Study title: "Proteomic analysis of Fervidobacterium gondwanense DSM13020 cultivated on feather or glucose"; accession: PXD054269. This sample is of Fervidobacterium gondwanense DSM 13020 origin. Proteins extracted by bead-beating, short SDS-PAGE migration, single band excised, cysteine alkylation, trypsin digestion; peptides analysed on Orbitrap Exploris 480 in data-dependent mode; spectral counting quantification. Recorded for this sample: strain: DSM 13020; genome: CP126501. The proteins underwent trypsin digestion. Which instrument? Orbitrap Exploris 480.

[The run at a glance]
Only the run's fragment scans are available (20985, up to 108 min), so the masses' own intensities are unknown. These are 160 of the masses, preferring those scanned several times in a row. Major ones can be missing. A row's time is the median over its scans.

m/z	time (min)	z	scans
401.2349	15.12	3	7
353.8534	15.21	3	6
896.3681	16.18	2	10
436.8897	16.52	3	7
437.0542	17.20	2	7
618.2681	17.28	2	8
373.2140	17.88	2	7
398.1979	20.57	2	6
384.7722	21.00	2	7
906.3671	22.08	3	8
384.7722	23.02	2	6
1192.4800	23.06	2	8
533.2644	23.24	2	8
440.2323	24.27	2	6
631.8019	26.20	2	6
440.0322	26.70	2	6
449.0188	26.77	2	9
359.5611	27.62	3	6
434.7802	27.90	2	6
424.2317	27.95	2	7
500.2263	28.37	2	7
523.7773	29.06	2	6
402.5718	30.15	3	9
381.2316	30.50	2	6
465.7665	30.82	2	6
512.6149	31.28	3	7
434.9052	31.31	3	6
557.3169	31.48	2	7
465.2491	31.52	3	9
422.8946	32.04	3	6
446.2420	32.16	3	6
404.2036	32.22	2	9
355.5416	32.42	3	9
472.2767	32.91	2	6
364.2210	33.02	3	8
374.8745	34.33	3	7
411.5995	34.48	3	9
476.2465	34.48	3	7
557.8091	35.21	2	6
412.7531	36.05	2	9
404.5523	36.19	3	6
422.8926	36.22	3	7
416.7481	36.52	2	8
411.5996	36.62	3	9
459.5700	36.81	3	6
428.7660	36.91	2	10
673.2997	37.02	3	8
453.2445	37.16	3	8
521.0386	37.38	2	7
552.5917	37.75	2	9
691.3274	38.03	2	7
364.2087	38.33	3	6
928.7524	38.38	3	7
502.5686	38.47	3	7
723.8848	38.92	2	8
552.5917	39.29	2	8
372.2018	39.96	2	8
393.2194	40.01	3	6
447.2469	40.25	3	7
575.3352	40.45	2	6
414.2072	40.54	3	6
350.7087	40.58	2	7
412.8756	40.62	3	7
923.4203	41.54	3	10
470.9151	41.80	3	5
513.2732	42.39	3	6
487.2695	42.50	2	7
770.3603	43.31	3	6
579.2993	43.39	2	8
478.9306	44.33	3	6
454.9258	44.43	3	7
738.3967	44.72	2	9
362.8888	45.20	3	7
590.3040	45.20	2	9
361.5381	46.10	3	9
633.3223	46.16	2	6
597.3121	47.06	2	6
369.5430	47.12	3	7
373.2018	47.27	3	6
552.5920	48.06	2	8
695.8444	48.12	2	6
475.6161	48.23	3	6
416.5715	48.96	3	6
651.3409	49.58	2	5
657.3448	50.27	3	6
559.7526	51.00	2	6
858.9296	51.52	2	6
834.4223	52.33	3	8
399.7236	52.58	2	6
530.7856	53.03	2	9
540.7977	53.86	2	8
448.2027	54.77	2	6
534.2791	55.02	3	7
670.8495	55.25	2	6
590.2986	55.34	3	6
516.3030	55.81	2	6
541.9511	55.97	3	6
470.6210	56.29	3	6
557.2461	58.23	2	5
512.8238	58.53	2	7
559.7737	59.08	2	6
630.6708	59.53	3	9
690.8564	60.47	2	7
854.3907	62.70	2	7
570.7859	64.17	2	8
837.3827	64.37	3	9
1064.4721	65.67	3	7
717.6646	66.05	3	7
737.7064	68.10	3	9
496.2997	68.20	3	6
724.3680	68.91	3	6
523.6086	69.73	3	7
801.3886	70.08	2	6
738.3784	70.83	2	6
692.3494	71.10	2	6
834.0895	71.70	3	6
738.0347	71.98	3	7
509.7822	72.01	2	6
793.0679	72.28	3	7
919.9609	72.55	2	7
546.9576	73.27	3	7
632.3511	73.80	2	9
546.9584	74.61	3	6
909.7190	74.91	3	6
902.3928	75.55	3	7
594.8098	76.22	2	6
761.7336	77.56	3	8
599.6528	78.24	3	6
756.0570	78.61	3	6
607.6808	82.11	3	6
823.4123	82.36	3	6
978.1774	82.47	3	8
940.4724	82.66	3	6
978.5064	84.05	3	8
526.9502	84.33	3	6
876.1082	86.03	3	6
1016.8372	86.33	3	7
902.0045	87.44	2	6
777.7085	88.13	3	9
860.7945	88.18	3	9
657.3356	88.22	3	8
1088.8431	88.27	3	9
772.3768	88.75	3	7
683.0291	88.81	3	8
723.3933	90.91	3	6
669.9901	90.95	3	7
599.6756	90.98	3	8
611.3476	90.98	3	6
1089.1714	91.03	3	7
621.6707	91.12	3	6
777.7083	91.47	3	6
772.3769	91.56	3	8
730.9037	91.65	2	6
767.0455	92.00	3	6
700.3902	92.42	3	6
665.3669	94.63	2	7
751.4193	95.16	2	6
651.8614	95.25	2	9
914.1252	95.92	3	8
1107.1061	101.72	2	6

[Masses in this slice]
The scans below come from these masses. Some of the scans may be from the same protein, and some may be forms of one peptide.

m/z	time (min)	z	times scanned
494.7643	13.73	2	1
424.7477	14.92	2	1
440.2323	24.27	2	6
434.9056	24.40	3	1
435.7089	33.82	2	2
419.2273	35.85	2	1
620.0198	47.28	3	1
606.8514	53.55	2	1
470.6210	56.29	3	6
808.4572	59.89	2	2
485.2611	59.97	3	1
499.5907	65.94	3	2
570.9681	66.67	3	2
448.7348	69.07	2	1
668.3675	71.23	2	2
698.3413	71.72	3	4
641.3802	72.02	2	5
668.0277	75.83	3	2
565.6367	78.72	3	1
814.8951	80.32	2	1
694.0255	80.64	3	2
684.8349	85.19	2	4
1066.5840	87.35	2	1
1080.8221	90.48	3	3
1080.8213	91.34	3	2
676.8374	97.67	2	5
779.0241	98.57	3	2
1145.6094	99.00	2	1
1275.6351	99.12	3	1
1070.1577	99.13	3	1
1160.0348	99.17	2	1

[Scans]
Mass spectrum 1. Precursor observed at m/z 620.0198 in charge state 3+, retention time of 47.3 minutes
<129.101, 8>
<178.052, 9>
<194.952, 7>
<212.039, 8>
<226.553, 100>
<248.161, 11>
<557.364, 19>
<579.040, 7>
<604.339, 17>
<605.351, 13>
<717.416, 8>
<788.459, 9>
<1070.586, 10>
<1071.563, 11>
Peptide: NKVVYIAPSNTNPLVTK [90%]
Peak assignments: 129.101 = y1-H2O+, 248.161 = y2+, 557.364 = y5+, 604.339 = b5+, 717.416 = b6+, 788.459 = b7+, 1070.586 = y10+

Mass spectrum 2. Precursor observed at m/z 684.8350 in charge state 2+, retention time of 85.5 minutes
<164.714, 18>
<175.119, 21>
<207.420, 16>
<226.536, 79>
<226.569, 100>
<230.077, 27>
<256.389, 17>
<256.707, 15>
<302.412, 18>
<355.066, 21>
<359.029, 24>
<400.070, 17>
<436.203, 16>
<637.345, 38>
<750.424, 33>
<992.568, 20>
Peptide: DGGM[Oxidation]EIIWYIR [99%]
Peak assignments: 175.119 = y1+, 230.077 = b3+, 637.345 = y4+, 750.424 = y5+

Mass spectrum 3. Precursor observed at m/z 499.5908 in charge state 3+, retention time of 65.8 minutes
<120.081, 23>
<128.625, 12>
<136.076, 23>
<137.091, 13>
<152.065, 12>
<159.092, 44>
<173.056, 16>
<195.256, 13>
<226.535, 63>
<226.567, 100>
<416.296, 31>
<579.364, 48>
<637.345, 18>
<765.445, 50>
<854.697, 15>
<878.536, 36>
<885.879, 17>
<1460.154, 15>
Peptide: DGGM[Oxidation]EIIWYIRK [90%]
Peak assignments: 136.076 = Y immonium, 159.092 = W immonium, 173.056 = b2+, 416.296 = y3+, 579.364 = y4+, 765.445 = y5+, 878.536 = y6+

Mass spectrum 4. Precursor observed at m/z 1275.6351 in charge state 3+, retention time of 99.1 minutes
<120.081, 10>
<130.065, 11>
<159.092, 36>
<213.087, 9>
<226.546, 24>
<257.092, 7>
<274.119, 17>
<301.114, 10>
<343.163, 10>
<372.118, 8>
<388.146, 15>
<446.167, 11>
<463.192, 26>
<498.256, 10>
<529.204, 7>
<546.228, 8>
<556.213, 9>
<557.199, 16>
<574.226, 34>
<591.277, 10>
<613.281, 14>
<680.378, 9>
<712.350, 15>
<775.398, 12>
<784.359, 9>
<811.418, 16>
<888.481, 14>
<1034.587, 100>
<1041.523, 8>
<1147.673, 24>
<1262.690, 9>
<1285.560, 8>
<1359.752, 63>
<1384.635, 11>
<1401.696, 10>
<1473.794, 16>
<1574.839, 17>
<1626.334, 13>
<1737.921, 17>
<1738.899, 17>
Peptide: WSDGQPLTADDVVFTLNDIYTNPDIPSSFKDILK [90%]
Peak assignments: 120.081 = F immonium, 159.092 = W immonium, 213.087 = internal PD, 274.119 = b2+, 301.114 = internal DGQ, 343.163 = internal LND, 388.146 = internal SDGQ, 446.167 = b4+, 498.256 = internal PLTAD, 546.228 = a5+, 556.213 = b5-H2O+, 557.199 = b5-NH3+, 574.226 = b5+, 613.281 = internal PLTADD, 680.378 = y12++, 784.359 = b7+, 1034.587 = y9+, 1147.673 = y10+, 1262.690 = y11+, 1285.560 = b12+, 1359.752 = y12+, 1384.635 = b13+, 1473.794 = y13+, 1574.839 = y14+, 1626.334 = y29++

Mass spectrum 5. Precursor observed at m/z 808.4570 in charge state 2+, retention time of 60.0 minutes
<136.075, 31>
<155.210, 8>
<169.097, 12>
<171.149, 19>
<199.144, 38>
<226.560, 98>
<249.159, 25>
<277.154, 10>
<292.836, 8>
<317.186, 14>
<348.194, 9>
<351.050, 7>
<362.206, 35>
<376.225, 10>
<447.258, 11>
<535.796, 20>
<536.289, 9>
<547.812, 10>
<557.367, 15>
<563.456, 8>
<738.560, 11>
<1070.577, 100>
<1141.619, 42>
Relative to scan 1, this peptide measures about 242.14 Da lighter. Shared peaks include scan 1's y5+ and y10+. Moved by the same mass: that scan's b5+ to 362.206 (b3+ here).
Peptide: VVYIAPSNTNPLVTK [90%]
Peak assignments: 136.075 = Y immonium, 169.097 = internal AP, 171.149 = a2+, 199.144 = b2+, 249.159 = internal YI-CO, 277.154 = internal YI, 362.206 = b3+, 376.225 = internal VYI, 447.258 = internal VYIA, 535.796 = y10++, 557.367 = y5+, 1070.577 = y10+, 1141.619 = y11+

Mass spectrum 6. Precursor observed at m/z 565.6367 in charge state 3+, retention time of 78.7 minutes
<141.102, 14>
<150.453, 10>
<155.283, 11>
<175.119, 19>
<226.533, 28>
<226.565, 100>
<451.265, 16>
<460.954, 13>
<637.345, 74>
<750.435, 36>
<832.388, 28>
Relative to scan 2, this peptide measures about 326.23 Da heavier. Recurring here: that scan's y1+, y4+ and y5+.
Peptide: LTKDGGMEIIWYIR [90%]
Peak assignments: 175.119 = y1+, 451.265 = y3+, 637.345 = y4+, 750.435 = y5+, 832.388 = b8+

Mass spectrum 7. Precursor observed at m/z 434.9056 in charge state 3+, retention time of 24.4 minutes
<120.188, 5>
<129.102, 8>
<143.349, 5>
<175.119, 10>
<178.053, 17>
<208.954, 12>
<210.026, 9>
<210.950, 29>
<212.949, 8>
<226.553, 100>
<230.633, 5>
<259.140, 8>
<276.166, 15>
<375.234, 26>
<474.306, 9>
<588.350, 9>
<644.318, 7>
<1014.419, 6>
Peptide: SDKIEAANVVTR [99%]
Peak assignments: 175.119 = y1+, 259.140 = y2-NH3+, 276.166 = y2+, 375.234 = y3+, 474.306 = y4+, 588.350 = y5+, 644.318 = b6+

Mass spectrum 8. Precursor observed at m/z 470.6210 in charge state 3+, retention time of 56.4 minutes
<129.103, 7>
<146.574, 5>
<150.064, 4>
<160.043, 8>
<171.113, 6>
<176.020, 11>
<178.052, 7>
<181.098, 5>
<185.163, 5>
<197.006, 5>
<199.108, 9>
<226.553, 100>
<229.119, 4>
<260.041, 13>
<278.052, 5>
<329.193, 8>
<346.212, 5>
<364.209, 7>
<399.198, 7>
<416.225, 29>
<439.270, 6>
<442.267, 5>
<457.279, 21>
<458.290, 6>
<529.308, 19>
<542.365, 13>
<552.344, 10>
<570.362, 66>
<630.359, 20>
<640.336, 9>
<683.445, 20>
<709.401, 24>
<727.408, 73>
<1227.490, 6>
Peptide: KGGTLIIPTLSGPR [99%]
Peak assignments: 171.113 = internal PT-CO, 181.098 = internal PT-H2O, 199.108 = internal PT, 329.193 = y3+, 364.209 = y7++, 399.198 = y4-NH3+, 416.225 = y4+, 439.270 = b5-H2O+, 457.279 = b5+, 529.308 = y5+, 542.365 = a6+, 552.344 = b6-H2O+, 570.362 = b6+, 630.359 = y6+, 683.445 = b7+, 709.401 = y7-H2O+, 727.408 = y7+

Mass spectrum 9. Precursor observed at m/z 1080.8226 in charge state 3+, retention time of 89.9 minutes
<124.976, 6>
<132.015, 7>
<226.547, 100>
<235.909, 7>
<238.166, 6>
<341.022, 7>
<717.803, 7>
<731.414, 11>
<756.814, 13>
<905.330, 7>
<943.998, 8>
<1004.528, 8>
Peptide: TC[Carbamidomethyl]NDTVSKETSSSDVIAM[Oxidation]FM[Oxidation]SWGGTLVER [60%]
Peak assignments: 731.414 = y7+, 756.814 = b14++, 1004.528 = y9+

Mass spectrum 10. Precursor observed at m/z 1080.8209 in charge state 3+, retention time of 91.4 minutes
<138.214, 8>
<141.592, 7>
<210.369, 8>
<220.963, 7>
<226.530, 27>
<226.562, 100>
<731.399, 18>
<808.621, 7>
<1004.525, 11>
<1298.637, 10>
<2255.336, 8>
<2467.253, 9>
Peptide: TC[Carbamidomethyl]NDTVSKETSSSDVIAM[Oxidation]FM[Oxidation]SWGGTLVER [60%]
Peak assignments: 731.399 = y7+, 1004.525 = y9+, 1298.637 = y11+

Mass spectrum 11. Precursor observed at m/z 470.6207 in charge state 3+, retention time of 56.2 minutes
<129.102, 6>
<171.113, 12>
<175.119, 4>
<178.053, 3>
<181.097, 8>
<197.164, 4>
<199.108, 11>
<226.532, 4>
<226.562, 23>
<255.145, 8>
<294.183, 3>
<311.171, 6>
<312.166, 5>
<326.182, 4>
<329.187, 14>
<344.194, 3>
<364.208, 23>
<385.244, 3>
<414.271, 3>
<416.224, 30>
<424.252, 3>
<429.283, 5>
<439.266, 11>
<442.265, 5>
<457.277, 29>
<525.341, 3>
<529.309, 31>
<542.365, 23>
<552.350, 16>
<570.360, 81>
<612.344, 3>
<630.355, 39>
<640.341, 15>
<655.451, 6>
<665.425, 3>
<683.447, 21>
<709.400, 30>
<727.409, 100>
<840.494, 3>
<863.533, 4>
Same precursor as scan 8 and at about the same time. Shared peaks include that scan's b5+, b6+, b7+, y4+, y5+, y6+, y7+ and y7++.
Peptide: KGGTLIIPTLSGPR [99%]
Peak assignments: 171.113 = internal PT-CO, 175.119 = y1+, 181.097 = internal PT-H2O, 199.108 = internal PT, 255.145 = y2-NH3+, 312.166 = y3-NH3+, 326.182 = b4-H2O+, 344.194 = b4+, 364.208 = y7++, 385.244 = internal GTLI, 416.224 = y4+, 429.283 = a5+, 439.266 = b5-H2O+, 457.277 = b5+, 529.309 = y5+, 542.365 = a6+, 552.350 = b6-H2O+, 570.360 = b6+, 612.344 = y6-H2O+, 630.355 = y6+, 655.451 = a7+, 683.447 = b7+, 709.400 = y7-H2O+, 727.409 = y7+, 840.494 = y8+, 863.533 = b9-H2O+

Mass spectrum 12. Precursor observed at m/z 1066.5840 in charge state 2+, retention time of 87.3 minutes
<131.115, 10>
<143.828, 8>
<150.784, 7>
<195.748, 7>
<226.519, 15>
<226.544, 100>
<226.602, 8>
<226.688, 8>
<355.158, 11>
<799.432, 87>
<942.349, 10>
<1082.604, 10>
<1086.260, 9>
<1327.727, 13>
Peptide: VSAILGTYSSALGIPGAEIANK [60%]
Peak assignments: 799.432 = y8+, 1082.604 = y11+, 1327.727 = y14+

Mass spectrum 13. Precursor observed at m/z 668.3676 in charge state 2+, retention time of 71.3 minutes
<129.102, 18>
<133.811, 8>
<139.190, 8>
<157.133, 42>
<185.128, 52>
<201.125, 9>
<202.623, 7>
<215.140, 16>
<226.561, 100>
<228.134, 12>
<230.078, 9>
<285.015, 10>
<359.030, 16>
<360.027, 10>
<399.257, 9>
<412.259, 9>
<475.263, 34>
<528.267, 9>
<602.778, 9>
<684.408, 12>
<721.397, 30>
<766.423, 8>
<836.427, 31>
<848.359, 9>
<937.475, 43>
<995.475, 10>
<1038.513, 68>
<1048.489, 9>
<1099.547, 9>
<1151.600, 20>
Peptide: ALLTTDFVGVSGR [99%]
Peak assignments: 157.133 = a2+, 185.128 = b2+, 215.140 = internal LT, 399.257 = b4+, 475.263 = y5+, 721.397 = y7+, 836.427 = y8+, 937.475 = y9+, 1038.513 = y10+, 1151.600 = y11+

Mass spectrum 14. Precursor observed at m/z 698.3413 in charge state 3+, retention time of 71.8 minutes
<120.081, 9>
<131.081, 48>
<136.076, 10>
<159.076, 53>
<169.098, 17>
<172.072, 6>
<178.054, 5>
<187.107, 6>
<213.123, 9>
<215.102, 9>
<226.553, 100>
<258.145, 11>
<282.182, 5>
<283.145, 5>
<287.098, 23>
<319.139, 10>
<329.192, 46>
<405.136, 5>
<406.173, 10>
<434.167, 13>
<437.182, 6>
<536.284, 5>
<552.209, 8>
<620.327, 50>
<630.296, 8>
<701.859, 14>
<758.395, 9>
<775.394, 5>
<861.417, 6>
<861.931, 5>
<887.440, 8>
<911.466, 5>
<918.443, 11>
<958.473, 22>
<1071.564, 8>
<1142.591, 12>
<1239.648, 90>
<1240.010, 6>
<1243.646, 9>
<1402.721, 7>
Peptide: SAVDGNFYPAIAEKWDGPR [99%]
Peak assignments: 120.081 = F immonium, 131.081 = a2+, 136.076 = Y immonium, 159.076 = b2+, 169.098 = internal PA, 172.072 = internal GN, 187.107 = internal VD-CO, 215.102 = internal VD, 258.145 = b3+, 282.182 = internal PAI, 287.098 = internal DGN, 319.139 = internal GNF, 329.192 = y3+, 434.167 = internal DGNF, 536.284 = y9++, 620.327 = y11++, 630.296 = y5+, 701.859 = y12++, 758.395 = y6+, 775.394 = y13++, 887.440 = y7+, 918.443 = y16++, 958.473 = y8+, 1071.564 = y9+, 1142.591 = y10+, 1239.648 = y11+, 1402.721 = y12+

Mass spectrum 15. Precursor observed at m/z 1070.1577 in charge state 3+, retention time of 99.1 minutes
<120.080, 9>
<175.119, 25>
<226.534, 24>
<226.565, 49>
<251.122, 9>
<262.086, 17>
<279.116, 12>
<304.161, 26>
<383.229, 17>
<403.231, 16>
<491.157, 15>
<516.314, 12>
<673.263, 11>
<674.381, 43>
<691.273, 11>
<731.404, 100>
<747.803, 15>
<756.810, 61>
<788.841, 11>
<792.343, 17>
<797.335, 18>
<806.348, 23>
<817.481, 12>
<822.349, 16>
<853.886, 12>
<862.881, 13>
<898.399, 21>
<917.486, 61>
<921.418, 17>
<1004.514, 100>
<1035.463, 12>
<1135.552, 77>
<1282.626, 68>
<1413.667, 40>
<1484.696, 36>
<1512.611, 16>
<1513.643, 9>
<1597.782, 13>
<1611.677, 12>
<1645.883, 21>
Peptide: TC[Carbamidomethyl]NDTVSKETSSSDVIAMFMSWGGTLVER [99%]
Peak assignments: 120.080 = F immonium, 175.119 = y1+, 251.122 = internal MF-CO, 262.086 = b2+, 279.116 = internal MF, 304.161 = y2+, 403.231 = y3+, 491.157 = b4+, 516.314 = y4+, 673.263 = b6-H2O+, 674.381 = y6+, 691.273 = b6+, 731.404 = y7+, 747.803 = b14-H2O++, 756.810 = b14++, 797.335 = b15-H2O++, 806.348 = b15++, 853.886 = b16-H2O++, 862.881 = b16++, 898.399 = b17++, 917.486 = y8+, 1004.514 = y9+, 1135.552 = y10+, 1282.626 = y11+, 1413.667 = y12+, 1484.696 = y13+, 1512.611 = b14+, 1597.782 = y14+, 1611.677 = b15+

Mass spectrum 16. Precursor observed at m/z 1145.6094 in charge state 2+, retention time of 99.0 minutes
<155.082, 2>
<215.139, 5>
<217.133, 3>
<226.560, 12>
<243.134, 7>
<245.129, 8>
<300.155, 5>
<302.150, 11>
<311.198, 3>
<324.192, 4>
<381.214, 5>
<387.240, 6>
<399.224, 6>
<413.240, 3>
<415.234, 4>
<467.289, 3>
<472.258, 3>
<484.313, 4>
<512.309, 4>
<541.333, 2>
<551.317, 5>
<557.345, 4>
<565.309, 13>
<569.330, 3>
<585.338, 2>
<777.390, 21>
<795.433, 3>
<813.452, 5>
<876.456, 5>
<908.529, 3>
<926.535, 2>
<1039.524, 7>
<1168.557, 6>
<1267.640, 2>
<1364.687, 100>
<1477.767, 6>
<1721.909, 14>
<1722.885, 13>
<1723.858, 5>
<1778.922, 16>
Peptide: ELVGLGPFIPVEYVPDQYVR [99%]
Peak assignments: 155.082 = internal GP, 215.139 = a2+, 217.133 = internal PF-CO, 243.134 = b2+, 245.129 = internal PF, 302.150 = internal GPF, 324.192 = b3-H2O+, 381.214 = b4-H2O+, 399.224 = b4+, 415.234 = internal LGPF, 484.313 = a5+, 512.309 = b5+, 541.333 = a6+, 551.317 = b6-H2O+, 565.309 = y4+, 569.330 = b6+, 777.390 = y6+, 813.452 = b8+, 876.456 = y7+, 908.529 = b9-H2O+, 926.535 = b9+, 1039.524 = y8+, 1168.557 = y9+, 1267.640 = y10+, 1364.687 = y11+, 1477.767 = y12+, 1778.922 = y15+

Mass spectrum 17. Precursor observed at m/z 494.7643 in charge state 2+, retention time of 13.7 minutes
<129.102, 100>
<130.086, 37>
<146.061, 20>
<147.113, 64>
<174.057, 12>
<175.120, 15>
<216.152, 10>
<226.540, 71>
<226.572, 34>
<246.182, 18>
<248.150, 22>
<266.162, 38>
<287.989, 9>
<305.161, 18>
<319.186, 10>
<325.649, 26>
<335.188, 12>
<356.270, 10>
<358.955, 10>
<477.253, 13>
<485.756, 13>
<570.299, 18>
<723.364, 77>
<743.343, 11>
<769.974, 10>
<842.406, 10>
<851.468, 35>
Peptide: HKAESW[Trp->Kynurenin]VK [85%]
Peak assignments: 129.102 = y1-H2O+, 130.086 = y1-NH3+, 147.113 = y1+, 246.182 = y2+, 248.150 = b2-H2O+, 266.162 = b2+, 319.186 = b3-H2O+, 485.756 = precursor-H2O++, 723.364 = y6+, 743.343 = b6+, 842.406 = b7+, 851.468 = y7+

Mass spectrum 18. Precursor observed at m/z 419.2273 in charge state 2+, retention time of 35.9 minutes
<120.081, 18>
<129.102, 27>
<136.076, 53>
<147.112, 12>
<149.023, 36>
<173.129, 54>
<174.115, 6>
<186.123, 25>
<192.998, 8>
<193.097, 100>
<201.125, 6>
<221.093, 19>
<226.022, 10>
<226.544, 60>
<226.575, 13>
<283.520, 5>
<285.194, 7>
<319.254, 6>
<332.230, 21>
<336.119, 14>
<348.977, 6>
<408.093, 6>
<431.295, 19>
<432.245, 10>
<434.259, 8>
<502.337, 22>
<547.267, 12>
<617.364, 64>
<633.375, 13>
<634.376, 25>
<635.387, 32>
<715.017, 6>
Peptide: GYDAVGKK [99%]
Peak assignments: 129.102 = y1-H2O+, 136.076 = Y immonium, 147.112 = y1+, 186.123 = internal GK, 193.097 = a2+, 221.093 = b2+, 285.194 = internal VGK, 332.230 = y3+, 336.119 = b3+, 431.295 = y4+, 502.337 = y5+, 617.364 = y6+

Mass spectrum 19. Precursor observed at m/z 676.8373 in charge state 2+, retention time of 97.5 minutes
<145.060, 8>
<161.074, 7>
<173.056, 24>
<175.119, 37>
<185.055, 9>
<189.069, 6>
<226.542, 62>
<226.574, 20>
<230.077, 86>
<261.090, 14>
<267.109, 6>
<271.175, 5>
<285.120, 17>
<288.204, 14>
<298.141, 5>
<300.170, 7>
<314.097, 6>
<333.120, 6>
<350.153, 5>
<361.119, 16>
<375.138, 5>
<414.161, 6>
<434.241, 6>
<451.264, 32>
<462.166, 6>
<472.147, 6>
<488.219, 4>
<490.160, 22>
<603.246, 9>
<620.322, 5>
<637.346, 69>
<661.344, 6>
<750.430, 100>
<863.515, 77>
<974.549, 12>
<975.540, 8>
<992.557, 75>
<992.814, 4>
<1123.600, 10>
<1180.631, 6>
Compared with scan 2, this peptide measures about 16.00 Da lighter. Recurring here: scan 2's b3+, y1+, y4+ and y5+.
Peptide: DGGMEIIWYIR [99%]
Peak assignments: 145.060 = a2+, 161.074 = internal GM-CO, 173.056 = b2+, 175.119 = y1+, 189.069 = internal GM, 230.077 = b3+, 261.090 = internal ME, 271.175 = y2-NH3+, 288.204 = y2+, 300.170 = internal IW, 333.120 = a4+, 350.153 = internal WY, 361.119 = b4+, 434.241 = y3-NH3+, 451.264 = y3+, 462.166 = a5+, 472.147 = b5-H2O+, 490.160 = b5+, 603.246 = b6+, 620.322 = y4-NH3+, 637.346 = y4+, 750.430 = y5+, 863.515 = y6+, 974.549 = y7-H2O+, 975.540 = y7-NH3+, 992.557 = y7+, 1123.600 = y8+, 1180.631 = y9+

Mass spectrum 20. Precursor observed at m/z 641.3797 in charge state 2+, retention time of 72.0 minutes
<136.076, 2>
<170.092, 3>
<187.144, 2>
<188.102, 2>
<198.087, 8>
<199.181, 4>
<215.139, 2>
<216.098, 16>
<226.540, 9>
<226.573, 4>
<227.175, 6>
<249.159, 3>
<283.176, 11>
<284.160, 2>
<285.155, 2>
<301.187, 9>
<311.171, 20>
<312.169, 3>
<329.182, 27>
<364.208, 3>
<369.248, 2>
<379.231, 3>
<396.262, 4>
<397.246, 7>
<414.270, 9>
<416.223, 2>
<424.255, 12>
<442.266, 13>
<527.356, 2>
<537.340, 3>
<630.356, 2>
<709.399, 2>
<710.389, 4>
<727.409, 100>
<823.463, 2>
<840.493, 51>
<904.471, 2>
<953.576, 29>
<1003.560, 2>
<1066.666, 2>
Against scan 11, this peptide measures about 128.10 Da lighter. Recurring here: scan 11's y4+, y6+, y7+, y7++ and y8+. Moved by the same mass: scan 11's b4+ to 216.098 (b3+ here), b5+ to 329.182 (b4+ here), b6+ to 442.266 (b5+ here).
Peptide: GGTLIIPTLSGPR [99%]
Peak assignments: 187.144 = internal TL-CO, 188.102 = a3+, 198.087 = b3-H2O+, 199.181 = internal LI-CO, 215.139 = internal TL, 216.098 = b3+, 227.175 = internal LI, 301.187 = a4+, 311.171 = b4-H2O+, 312.169 = y3-NH3+, 329.182 = b4+, 364.208 = y7++, 414.270 = a5+, 416.223 = y4+, 424.255 = b5-H2O+, 442.266 = b5+, 537.340 = b6-H2O+, 630.356 = y6+, 709.399 = y7-H2O+, 710.389 = y7-NH3+, 727.409 = y7+, 823.463 = y8-NH3+, 840.493 = y8+, 1066.666 = y10+

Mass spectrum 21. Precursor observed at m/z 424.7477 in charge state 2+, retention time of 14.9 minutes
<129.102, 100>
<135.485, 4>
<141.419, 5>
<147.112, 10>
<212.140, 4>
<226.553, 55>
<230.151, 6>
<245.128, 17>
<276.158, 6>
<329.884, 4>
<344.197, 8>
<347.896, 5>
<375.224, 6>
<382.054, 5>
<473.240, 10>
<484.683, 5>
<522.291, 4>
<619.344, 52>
Peptide: TKPFVEK [99%]
Peak assignments: 129.102 = y1-H2O+, 147.112 = y1+, 212.140 = b2-H2O+, 230.151 = b2+, 276.158 = y2+, 344.197 = internal PFV, 375.224 = y3+, 473.240 = internal PFVE, 522.291 = y4+, 619.344 = y5+

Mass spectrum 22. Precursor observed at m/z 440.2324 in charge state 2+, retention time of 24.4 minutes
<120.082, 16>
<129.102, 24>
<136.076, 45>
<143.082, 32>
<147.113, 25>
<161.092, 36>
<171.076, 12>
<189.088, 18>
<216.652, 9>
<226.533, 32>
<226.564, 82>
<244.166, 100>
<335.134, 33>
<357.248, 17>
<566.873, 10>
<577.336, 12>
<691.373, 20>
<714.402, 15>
Peptide: STNGYLPK [99%]
Peak assignments: 129.102 = y1-H2O+, 136.076 = Y immonium, 147.113 = y1+, 161.092 = a2+, 171.076 = b2-H2O+, 189.088 = b2+, 244.166 = y2+, 335.134 = internal NGY, 357.248 = y3+, 577.336 = y5+, 691.373 = y6+

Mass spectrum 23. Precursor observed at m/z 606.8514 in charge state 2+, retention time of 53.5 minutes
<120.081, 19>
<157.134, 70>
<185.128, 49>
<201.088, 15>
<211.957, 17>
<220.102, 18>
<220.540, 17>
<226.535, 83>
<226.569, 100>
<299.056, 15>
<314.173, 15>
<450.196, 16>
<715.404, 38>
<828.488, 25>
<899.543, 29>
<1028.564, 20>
Peptide: ALEAINAGVNLK [90%]
Peak assignments: 157.134 = a2+, 185.128 = b2+, 201.088 = internal EA, 314.173 = b3+, 715.404 = y7+, 828.488 = y8+, 899.543 = y9+, 1028.564 = y10+

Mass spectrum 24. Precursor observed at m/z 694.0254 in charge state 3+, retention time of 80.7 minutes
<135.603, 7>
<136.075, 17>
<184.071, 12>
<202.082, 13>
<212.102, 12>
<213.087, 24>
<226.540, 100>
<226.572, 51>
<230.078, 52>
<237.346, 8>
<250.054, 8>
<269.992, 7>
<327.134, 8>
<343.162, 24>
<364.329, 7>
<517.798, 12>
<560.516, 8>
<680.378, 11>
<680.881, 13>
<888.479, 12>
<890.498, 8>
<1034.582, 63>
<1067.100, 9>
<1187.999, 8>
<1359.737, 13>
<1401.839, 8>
Compared with scan 4, this peptide measures about 1744.83 Da lighter. Recurring here: scan 4's y9+, y12+ and y12++.
Peptide: NDIYTNPDIPSSFKDILK [60%]
Peak assignments: 136.075 = Y immonium, 202.082 = a2+, 230.078 = b2+, 343.162 = b3+, 517.798 = y9++, 680.378 = y12++, 680.881 = y12++ isotope, 1034.582 = y9+, 1359.737 = y12+

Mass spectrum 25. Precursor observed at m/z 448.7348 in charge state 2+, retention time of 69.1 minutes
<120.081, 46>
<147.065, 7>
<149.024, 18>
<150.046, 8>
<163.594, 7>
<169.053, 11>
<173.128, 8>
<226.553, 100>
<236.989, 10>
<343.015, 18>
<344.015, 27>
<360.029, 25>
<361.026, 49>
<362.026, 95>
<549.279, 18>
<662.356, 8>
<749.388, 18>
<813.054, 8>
Peptide: FSISW[Trp->Kynurenin]PR [35%]; FSLSW[Trp->Kynurenin]PR [35%]
The sequence fits with Ile and with Leu.
Peak assignments (first sequence): 120.081 = F immonium, 549.279 = y4+, 662.356 = y5+, 749.388 = y6+

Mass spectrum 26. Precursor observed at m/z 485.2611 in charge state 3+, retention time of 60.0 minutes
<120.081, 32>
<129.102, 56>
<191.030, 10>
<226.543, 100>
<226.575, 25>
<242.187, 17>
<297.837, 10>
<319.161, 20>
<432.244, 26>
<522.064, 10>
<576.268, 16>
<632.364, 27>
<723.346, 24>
Peptide: NGKFEFVTVIKGD [90%]
Peak assignments: 120.081 = F immonium, 319.161 = y3+, 432.244 = y4+, 632.364 = y6+, 723.346 = b6+

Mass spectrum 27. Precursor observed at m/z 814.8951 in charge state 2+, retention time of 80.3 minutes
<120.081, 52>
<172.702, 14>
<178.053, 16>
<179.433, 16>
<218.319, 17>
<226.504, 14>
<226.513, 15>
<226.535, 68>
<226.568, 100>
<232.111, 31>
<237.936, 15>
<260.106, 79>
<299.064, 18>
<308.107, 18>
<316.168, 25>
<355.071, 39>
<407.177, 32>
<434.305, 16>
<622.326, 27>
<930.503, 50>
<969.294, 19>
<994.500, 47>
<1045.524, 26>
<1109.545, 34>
Peptide: VC[Carbamidomethyl]FIDPFQGTVM[Oxidation]AK [90%]
Peak assignments: 120.081 = F immonium, 232.111 = a2+, 260.106 = b2+, 407.177 = b3+, 622.326 = y6+, 930.503 = y9-CH4SO+, 994.500 = y9+, 1109.545 = y10+

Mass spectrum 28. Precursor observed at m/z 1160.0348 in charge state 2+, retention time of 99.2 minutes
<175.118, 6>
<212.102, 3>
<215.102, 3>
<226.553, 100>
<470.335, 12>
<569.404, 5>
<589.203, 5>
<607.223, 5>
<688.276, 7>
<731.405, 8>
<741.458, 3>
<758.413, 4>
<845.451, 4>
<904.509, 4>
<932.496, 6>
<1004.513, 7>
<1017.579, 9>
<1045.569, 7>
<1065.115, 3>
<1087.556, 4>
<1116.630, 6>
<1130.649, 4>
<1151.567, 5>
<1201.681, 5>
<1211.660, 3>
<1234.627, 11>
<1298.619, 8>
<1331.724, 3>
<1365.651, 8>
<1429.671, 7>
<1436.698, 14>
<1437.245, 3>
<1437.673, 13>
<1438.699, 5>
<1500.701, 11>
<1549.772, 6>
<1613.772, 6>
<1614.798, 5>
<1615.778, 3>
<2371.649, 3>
Compared with scan 15, this peptide measures about 889.40 Da lighter. The peaks in common include scan 15's y1+, y7+ and y9+.
Peptide: ETSSSDVIAMFM[Oxidation]SWGGTLVER [90%]
Peak assignments: 175.118 = y1+, 589.203 = b6-H2O+, 607.223 = b6+, 688.276 = b7-H2O+, 731.405 = y7+, 1004.513 = y9+, 1087.556 = y10-CH4SO+, 1151.567 = y10+, 1234.627 = y11-CH4SO+, 1298.619 = y11+, 1429.671 = y12+, 1436.698 = y13-CH4SO+, 1500.701 = y13+, 1613.772 = y14+

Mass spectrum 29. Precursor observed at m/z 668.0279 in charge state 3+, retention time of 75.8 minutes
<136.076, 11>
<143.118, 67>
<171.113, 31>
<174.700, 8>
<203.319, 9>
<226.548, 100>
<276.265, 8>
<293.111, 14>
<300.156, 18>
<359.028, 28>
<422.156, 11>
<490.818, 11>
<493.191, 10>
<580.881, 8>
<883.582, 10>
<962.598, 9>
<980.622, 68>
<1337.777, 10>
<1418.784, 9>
Peptide: GIEMAYEEVPTVLGRPIK [90%]
Peak assignments: 136.076 = Y immonium, 143.118 = a2+, 171.113 = b2+, 293.111 = internal YE, 300.156 = b3+, 422.156 = internal YEE, 490.818 = y9++, 493.191 = internal AYEE, 883.582 = y8+, 980.622 = y9+, 1337.777 = y12+

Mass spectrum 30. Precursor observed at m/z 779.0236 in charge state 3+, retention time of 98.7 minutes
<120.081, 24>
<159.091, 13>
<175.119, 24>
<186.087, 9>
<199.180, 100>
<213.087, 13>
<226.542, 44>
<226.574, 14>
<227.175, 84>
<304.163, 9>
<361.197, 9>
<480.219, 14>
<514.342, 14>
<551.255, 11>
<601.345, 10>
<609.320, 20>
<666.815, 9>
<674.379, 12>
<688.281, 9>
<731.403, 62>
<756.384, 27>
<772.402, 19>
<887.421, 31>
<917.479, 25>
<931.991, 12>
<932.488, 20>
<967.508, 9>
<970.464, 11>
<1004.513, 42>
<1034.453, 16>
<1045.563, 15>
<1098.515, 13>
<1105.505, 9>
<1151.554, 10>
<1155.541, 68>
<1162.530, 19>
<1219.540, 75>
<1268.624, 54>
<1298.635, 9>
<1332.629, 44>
Relative to scan 28, this peptide measures about 15.99 Da heavier. The peaks in common include that scan's y1+, y7+, y9+, y10+ and y11+.
Peptide: ETSSSDVIAM[Oxidation]FM[Oxidation]SWGGTLVER [90%]
Peak assignments: 120.081 = F immonium, 159.091 = W immonium, 175.119 = y1+, 213.087 = b2-H2O+, 304.163 = y2+, 674.379 = y6+, 688.281 = b7-H2O+, 731.403 = y7+, 917.479 = y8+, 1004.513 = y9+, 1151.554 = y10+, 1298.635 = y11+
Apparently also in the isolation window: IIIGGAM[Oxidation]MFTFWR (2+, m/z 779.90): 227.175 = b2+, 361.197 = y2+, 756.384 = y5+, 887.421 = y6+, 1034.453 = y7+, 1219.540 = y10+

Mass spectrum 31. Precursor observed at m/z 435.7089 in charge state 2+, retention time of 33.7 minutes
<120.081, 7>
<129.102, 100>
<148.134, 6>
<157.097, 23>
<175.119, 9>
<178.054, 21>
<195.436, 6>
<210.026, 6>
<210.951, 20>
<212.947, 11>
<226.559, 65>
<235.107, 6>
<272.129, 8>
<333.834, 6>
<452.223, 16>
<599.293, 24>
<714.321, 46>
Peptide: GVDFYNR [99%]
Peak assignments: 120.081 = F immonium, 129.102 = a2+, 157.097 = b2+, 175.119 = y1+, 452.223 = y3+, 599.293 = y4+, 714.321 = y5+

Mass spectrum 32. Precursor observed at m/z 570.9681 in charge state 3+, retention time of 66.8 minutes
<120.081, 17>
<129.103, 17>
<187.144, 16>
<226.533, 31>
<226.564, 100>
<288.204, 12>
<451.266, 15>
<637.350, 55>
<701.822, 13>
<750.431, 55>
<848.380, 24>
Relative to scan 6, the neutral mass is about 15.99 Da heavier. The peaks in common include that scan's y3+, y4+ and y5+. Moved by the same mass: that scan's b8+ to 848.380.
Peptide: LTKDGGM[Oxidation]EIIWYIR [90%]
Peak assignments: 187.144 = a2+, 288.204 = y2+, 451.266 = y3+, 637.350 = y4+, 750.431 = y5+, 848.380 = b8+

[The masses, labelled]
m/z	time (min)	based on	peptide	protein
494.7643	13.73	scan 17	HKAESW[Trp->Kynurenin]VK	Peptide/nickel transport system substrate-binding protein (A0A1M7S0N2)
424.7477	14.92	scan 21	TKPFVEK	Amino acid/amide ABC transporter substrate-binding protein, HAAT family (TC 3.A.1.4.-) (A0A1M7RX01)
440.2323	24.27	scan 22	STNGYLPK	Peptide/nickel transport system substrate-binding protein (A0A1M7S0N2)
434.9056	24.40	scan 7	SDKIEAANVVTR	Amino acid/amide ABC transporter substrate-binding protein, HAAT family (TC 3.A.1.4.-) (A0A1M7RX01)
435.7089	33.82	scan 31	GVDFYNR	Beta-glucosidase (A0A1M7RUV2)
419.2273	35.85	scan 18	GYDAVGKK	Peptide/nickel transport system substrate-binding protein (A0A1M7S0N2)
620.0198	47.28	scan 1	NKVVYIAPSNTNPLVTK	Amino acid/amide ABC transporter substrate-binding protein, HAAT family (TC 3.A.1.4.-) (A0A1M7RX01)
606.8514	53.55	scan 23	ALEAINAGVNLK	Beta-glucosidase (A0A1M7RUV2)
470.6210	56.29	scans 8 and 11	KGGTLIIPTLSGPR	Peptide/nickel transport system substrate-binding protein (A0A1M7S0N2)
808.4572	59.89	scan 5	VVYIAPSNTNPLVTK	Amino acid/amide ABC transporter substrate-binding protein, HAAT family (TC 3.A.1.4.-) (A0A1M7RX01)
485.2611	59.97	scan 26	NGKFEFVTVIKGD	Amino acid/amide ABC transporter substrate-binding protein, HAAT family (TC 3.A.1.4.-) (A0A1M7RX01)
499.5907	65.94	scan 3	DGGM[Oxidation]EIIWYIRK	Peptide/nickel transport system substrate-binding protein (A0A1M7S0N2)
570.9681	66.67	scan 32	LTKDGGM[Oxidation]EIIWYIR	Peptide/nickel transport system substrate-binding protein (A0A1M7S0N2)
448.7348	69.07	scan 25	FSISW[Trp->Kynurenin]PR (only a guess)	Beta-glucosidase (A0A1M7RUV2), if the peptide is right
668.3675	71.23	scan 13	ALLTTDFVGVSGR	Amino acid/amide ABC transporter substrate-binding protein, HAAT family (TC 3.A.1.4.-) (A0A1M7RX01)
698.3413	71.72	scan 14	SAVDGNFYPAIAEKWDGPR	Peptide/nickel transport system substrate-binding protein (A0A1M7S0N2)
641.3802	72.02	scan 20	GGTLIIPTLSGPR	Peptide/nickel transport system substrate-binding protein (A0A1M7S0N2)
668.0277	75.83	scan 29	GIEMAYEEVPTVLGRPIK	Amino acid/amide ABC transporter substrate-binding protein, HAAT family (TC 3.A.1.4.-) (A0A1M7RX01)
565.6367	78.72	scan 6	LTKDGGMEIIWYIR	Peptide/nickel transport system substrate-binding protein (A0A1M7S0N2)
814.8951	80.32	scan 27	VC[Carbamidomethyl]FIDPFQGTVM[Oxidation]AK	Amino acid/amide ABC transporter substrate-binding protein, HAAT family (TC 3.A.1.4.-) (A0A1M7RX01)
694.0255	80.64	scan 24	NDIYTNPDIPSSFKDILK (uncertain)	Peptide/nickel transport system substrate-binding protein (A0A1M7S0N2), if the peptide is right
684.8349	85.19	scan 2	DGGM[Oxidation]EIIWYIR	Peptide/nickel transport system substrate-binding protein (A0A1M7S0N2)
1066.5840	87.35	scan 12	VSAILGTYSSALGIPGAEIANK (uncertain)	Amino acid/amide ABC transporter substrate-binding protein, HAAT family (TC 3.A.1.4.-) (A0A1M7RX01), if the peptide is right
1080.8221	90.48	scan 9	TC[Carbamidomethyl]NDTVSKETSSSDVIAM[Oxidation]FM[Oxidation]SWGGTLVER (uncertain)	Peptide/nickel transport system substrate-binding protein (A0A1M7S0N2), if the peptide is right
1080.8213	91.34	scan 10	TC[Carbamidomethyl]NDTVSKETSSSDVIAM[Oxidation]FM[Oxidation]SWGGTLVER (uncertain)	Peptide/nickel transport system substrate-binding protein (A0A1M7S0N2), if the peptide is right
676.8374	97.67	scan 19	DGGMEIIWYIR	Peptide/nickel transport system substrate-binding protein (A0A1M7S0N2)
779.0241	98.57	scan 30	ETSSSDVIAM[Oxidation]FM[Oxidation]SWGGTLVER	Peptide/nickel transport system substrate-binding protein (A0A1M7S0N2)
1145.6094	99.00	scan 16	ELVGLGPFIPVEYVPDQYVR	Peptide/nickel transport system substrate-binding protein (A0A1M7S0N2)
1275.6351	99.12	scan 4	WSDGQPLTADDVVFTLNDIYTNPDIPSSFKDILK	Peptide/nickel transport system substrate-binding protein (A0A1M7S0N2)
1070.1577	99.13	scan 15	TC[Carbamidomethyl]NDTVSKETSSSDVIAMFMSWGGTLVER	Peptide/nickel transport system substrate-binding protein (A0A1M7S0N2)
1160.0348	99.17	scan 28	ETSSSDVIAMFM[Oxidation]SWGGTLVER	Peptide/nickel transport system substrate-binding protein (A0A1M7S0N2)

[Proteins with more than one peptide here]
- Scans 1, 5, 7, 13, 21, 26, 27 and 29: 8 peptides of Amino acid/amide ABC transporter substrate-binding protein, HAAT family (TC 3.A.1.4.-) (SAMN02745226_00286, A0A1M7RX01). These scans cover residues 45-62, 70-81, 110-126, 134-147, 282-288, 329-341 and 361-373 of its 373 residues. Scan 12 may belong here too.
- Scans 2, 3, 4, 6, 8, 11, 14, 15, 16, 17, 18, 19, 20, 22, 28, 30 and 32: 13 peptides of Peptide/nickel transport system substrate-binding protein (SAMN02745226_00411, A0A1M7S0N2). These scans cover residues 23-106, 110-151, 184-191 and 208-227 of its 577 residues. Scans 9, 10 and 24 may belong here too.
- Scans 23 and 31: 2 peptides of Beta-glucosidase (SAMN02745226_00189, A0A1M7RUV2). These scans cover residues 97-103 and 379-390 of its 438 residues. Scan 25 may belong here too.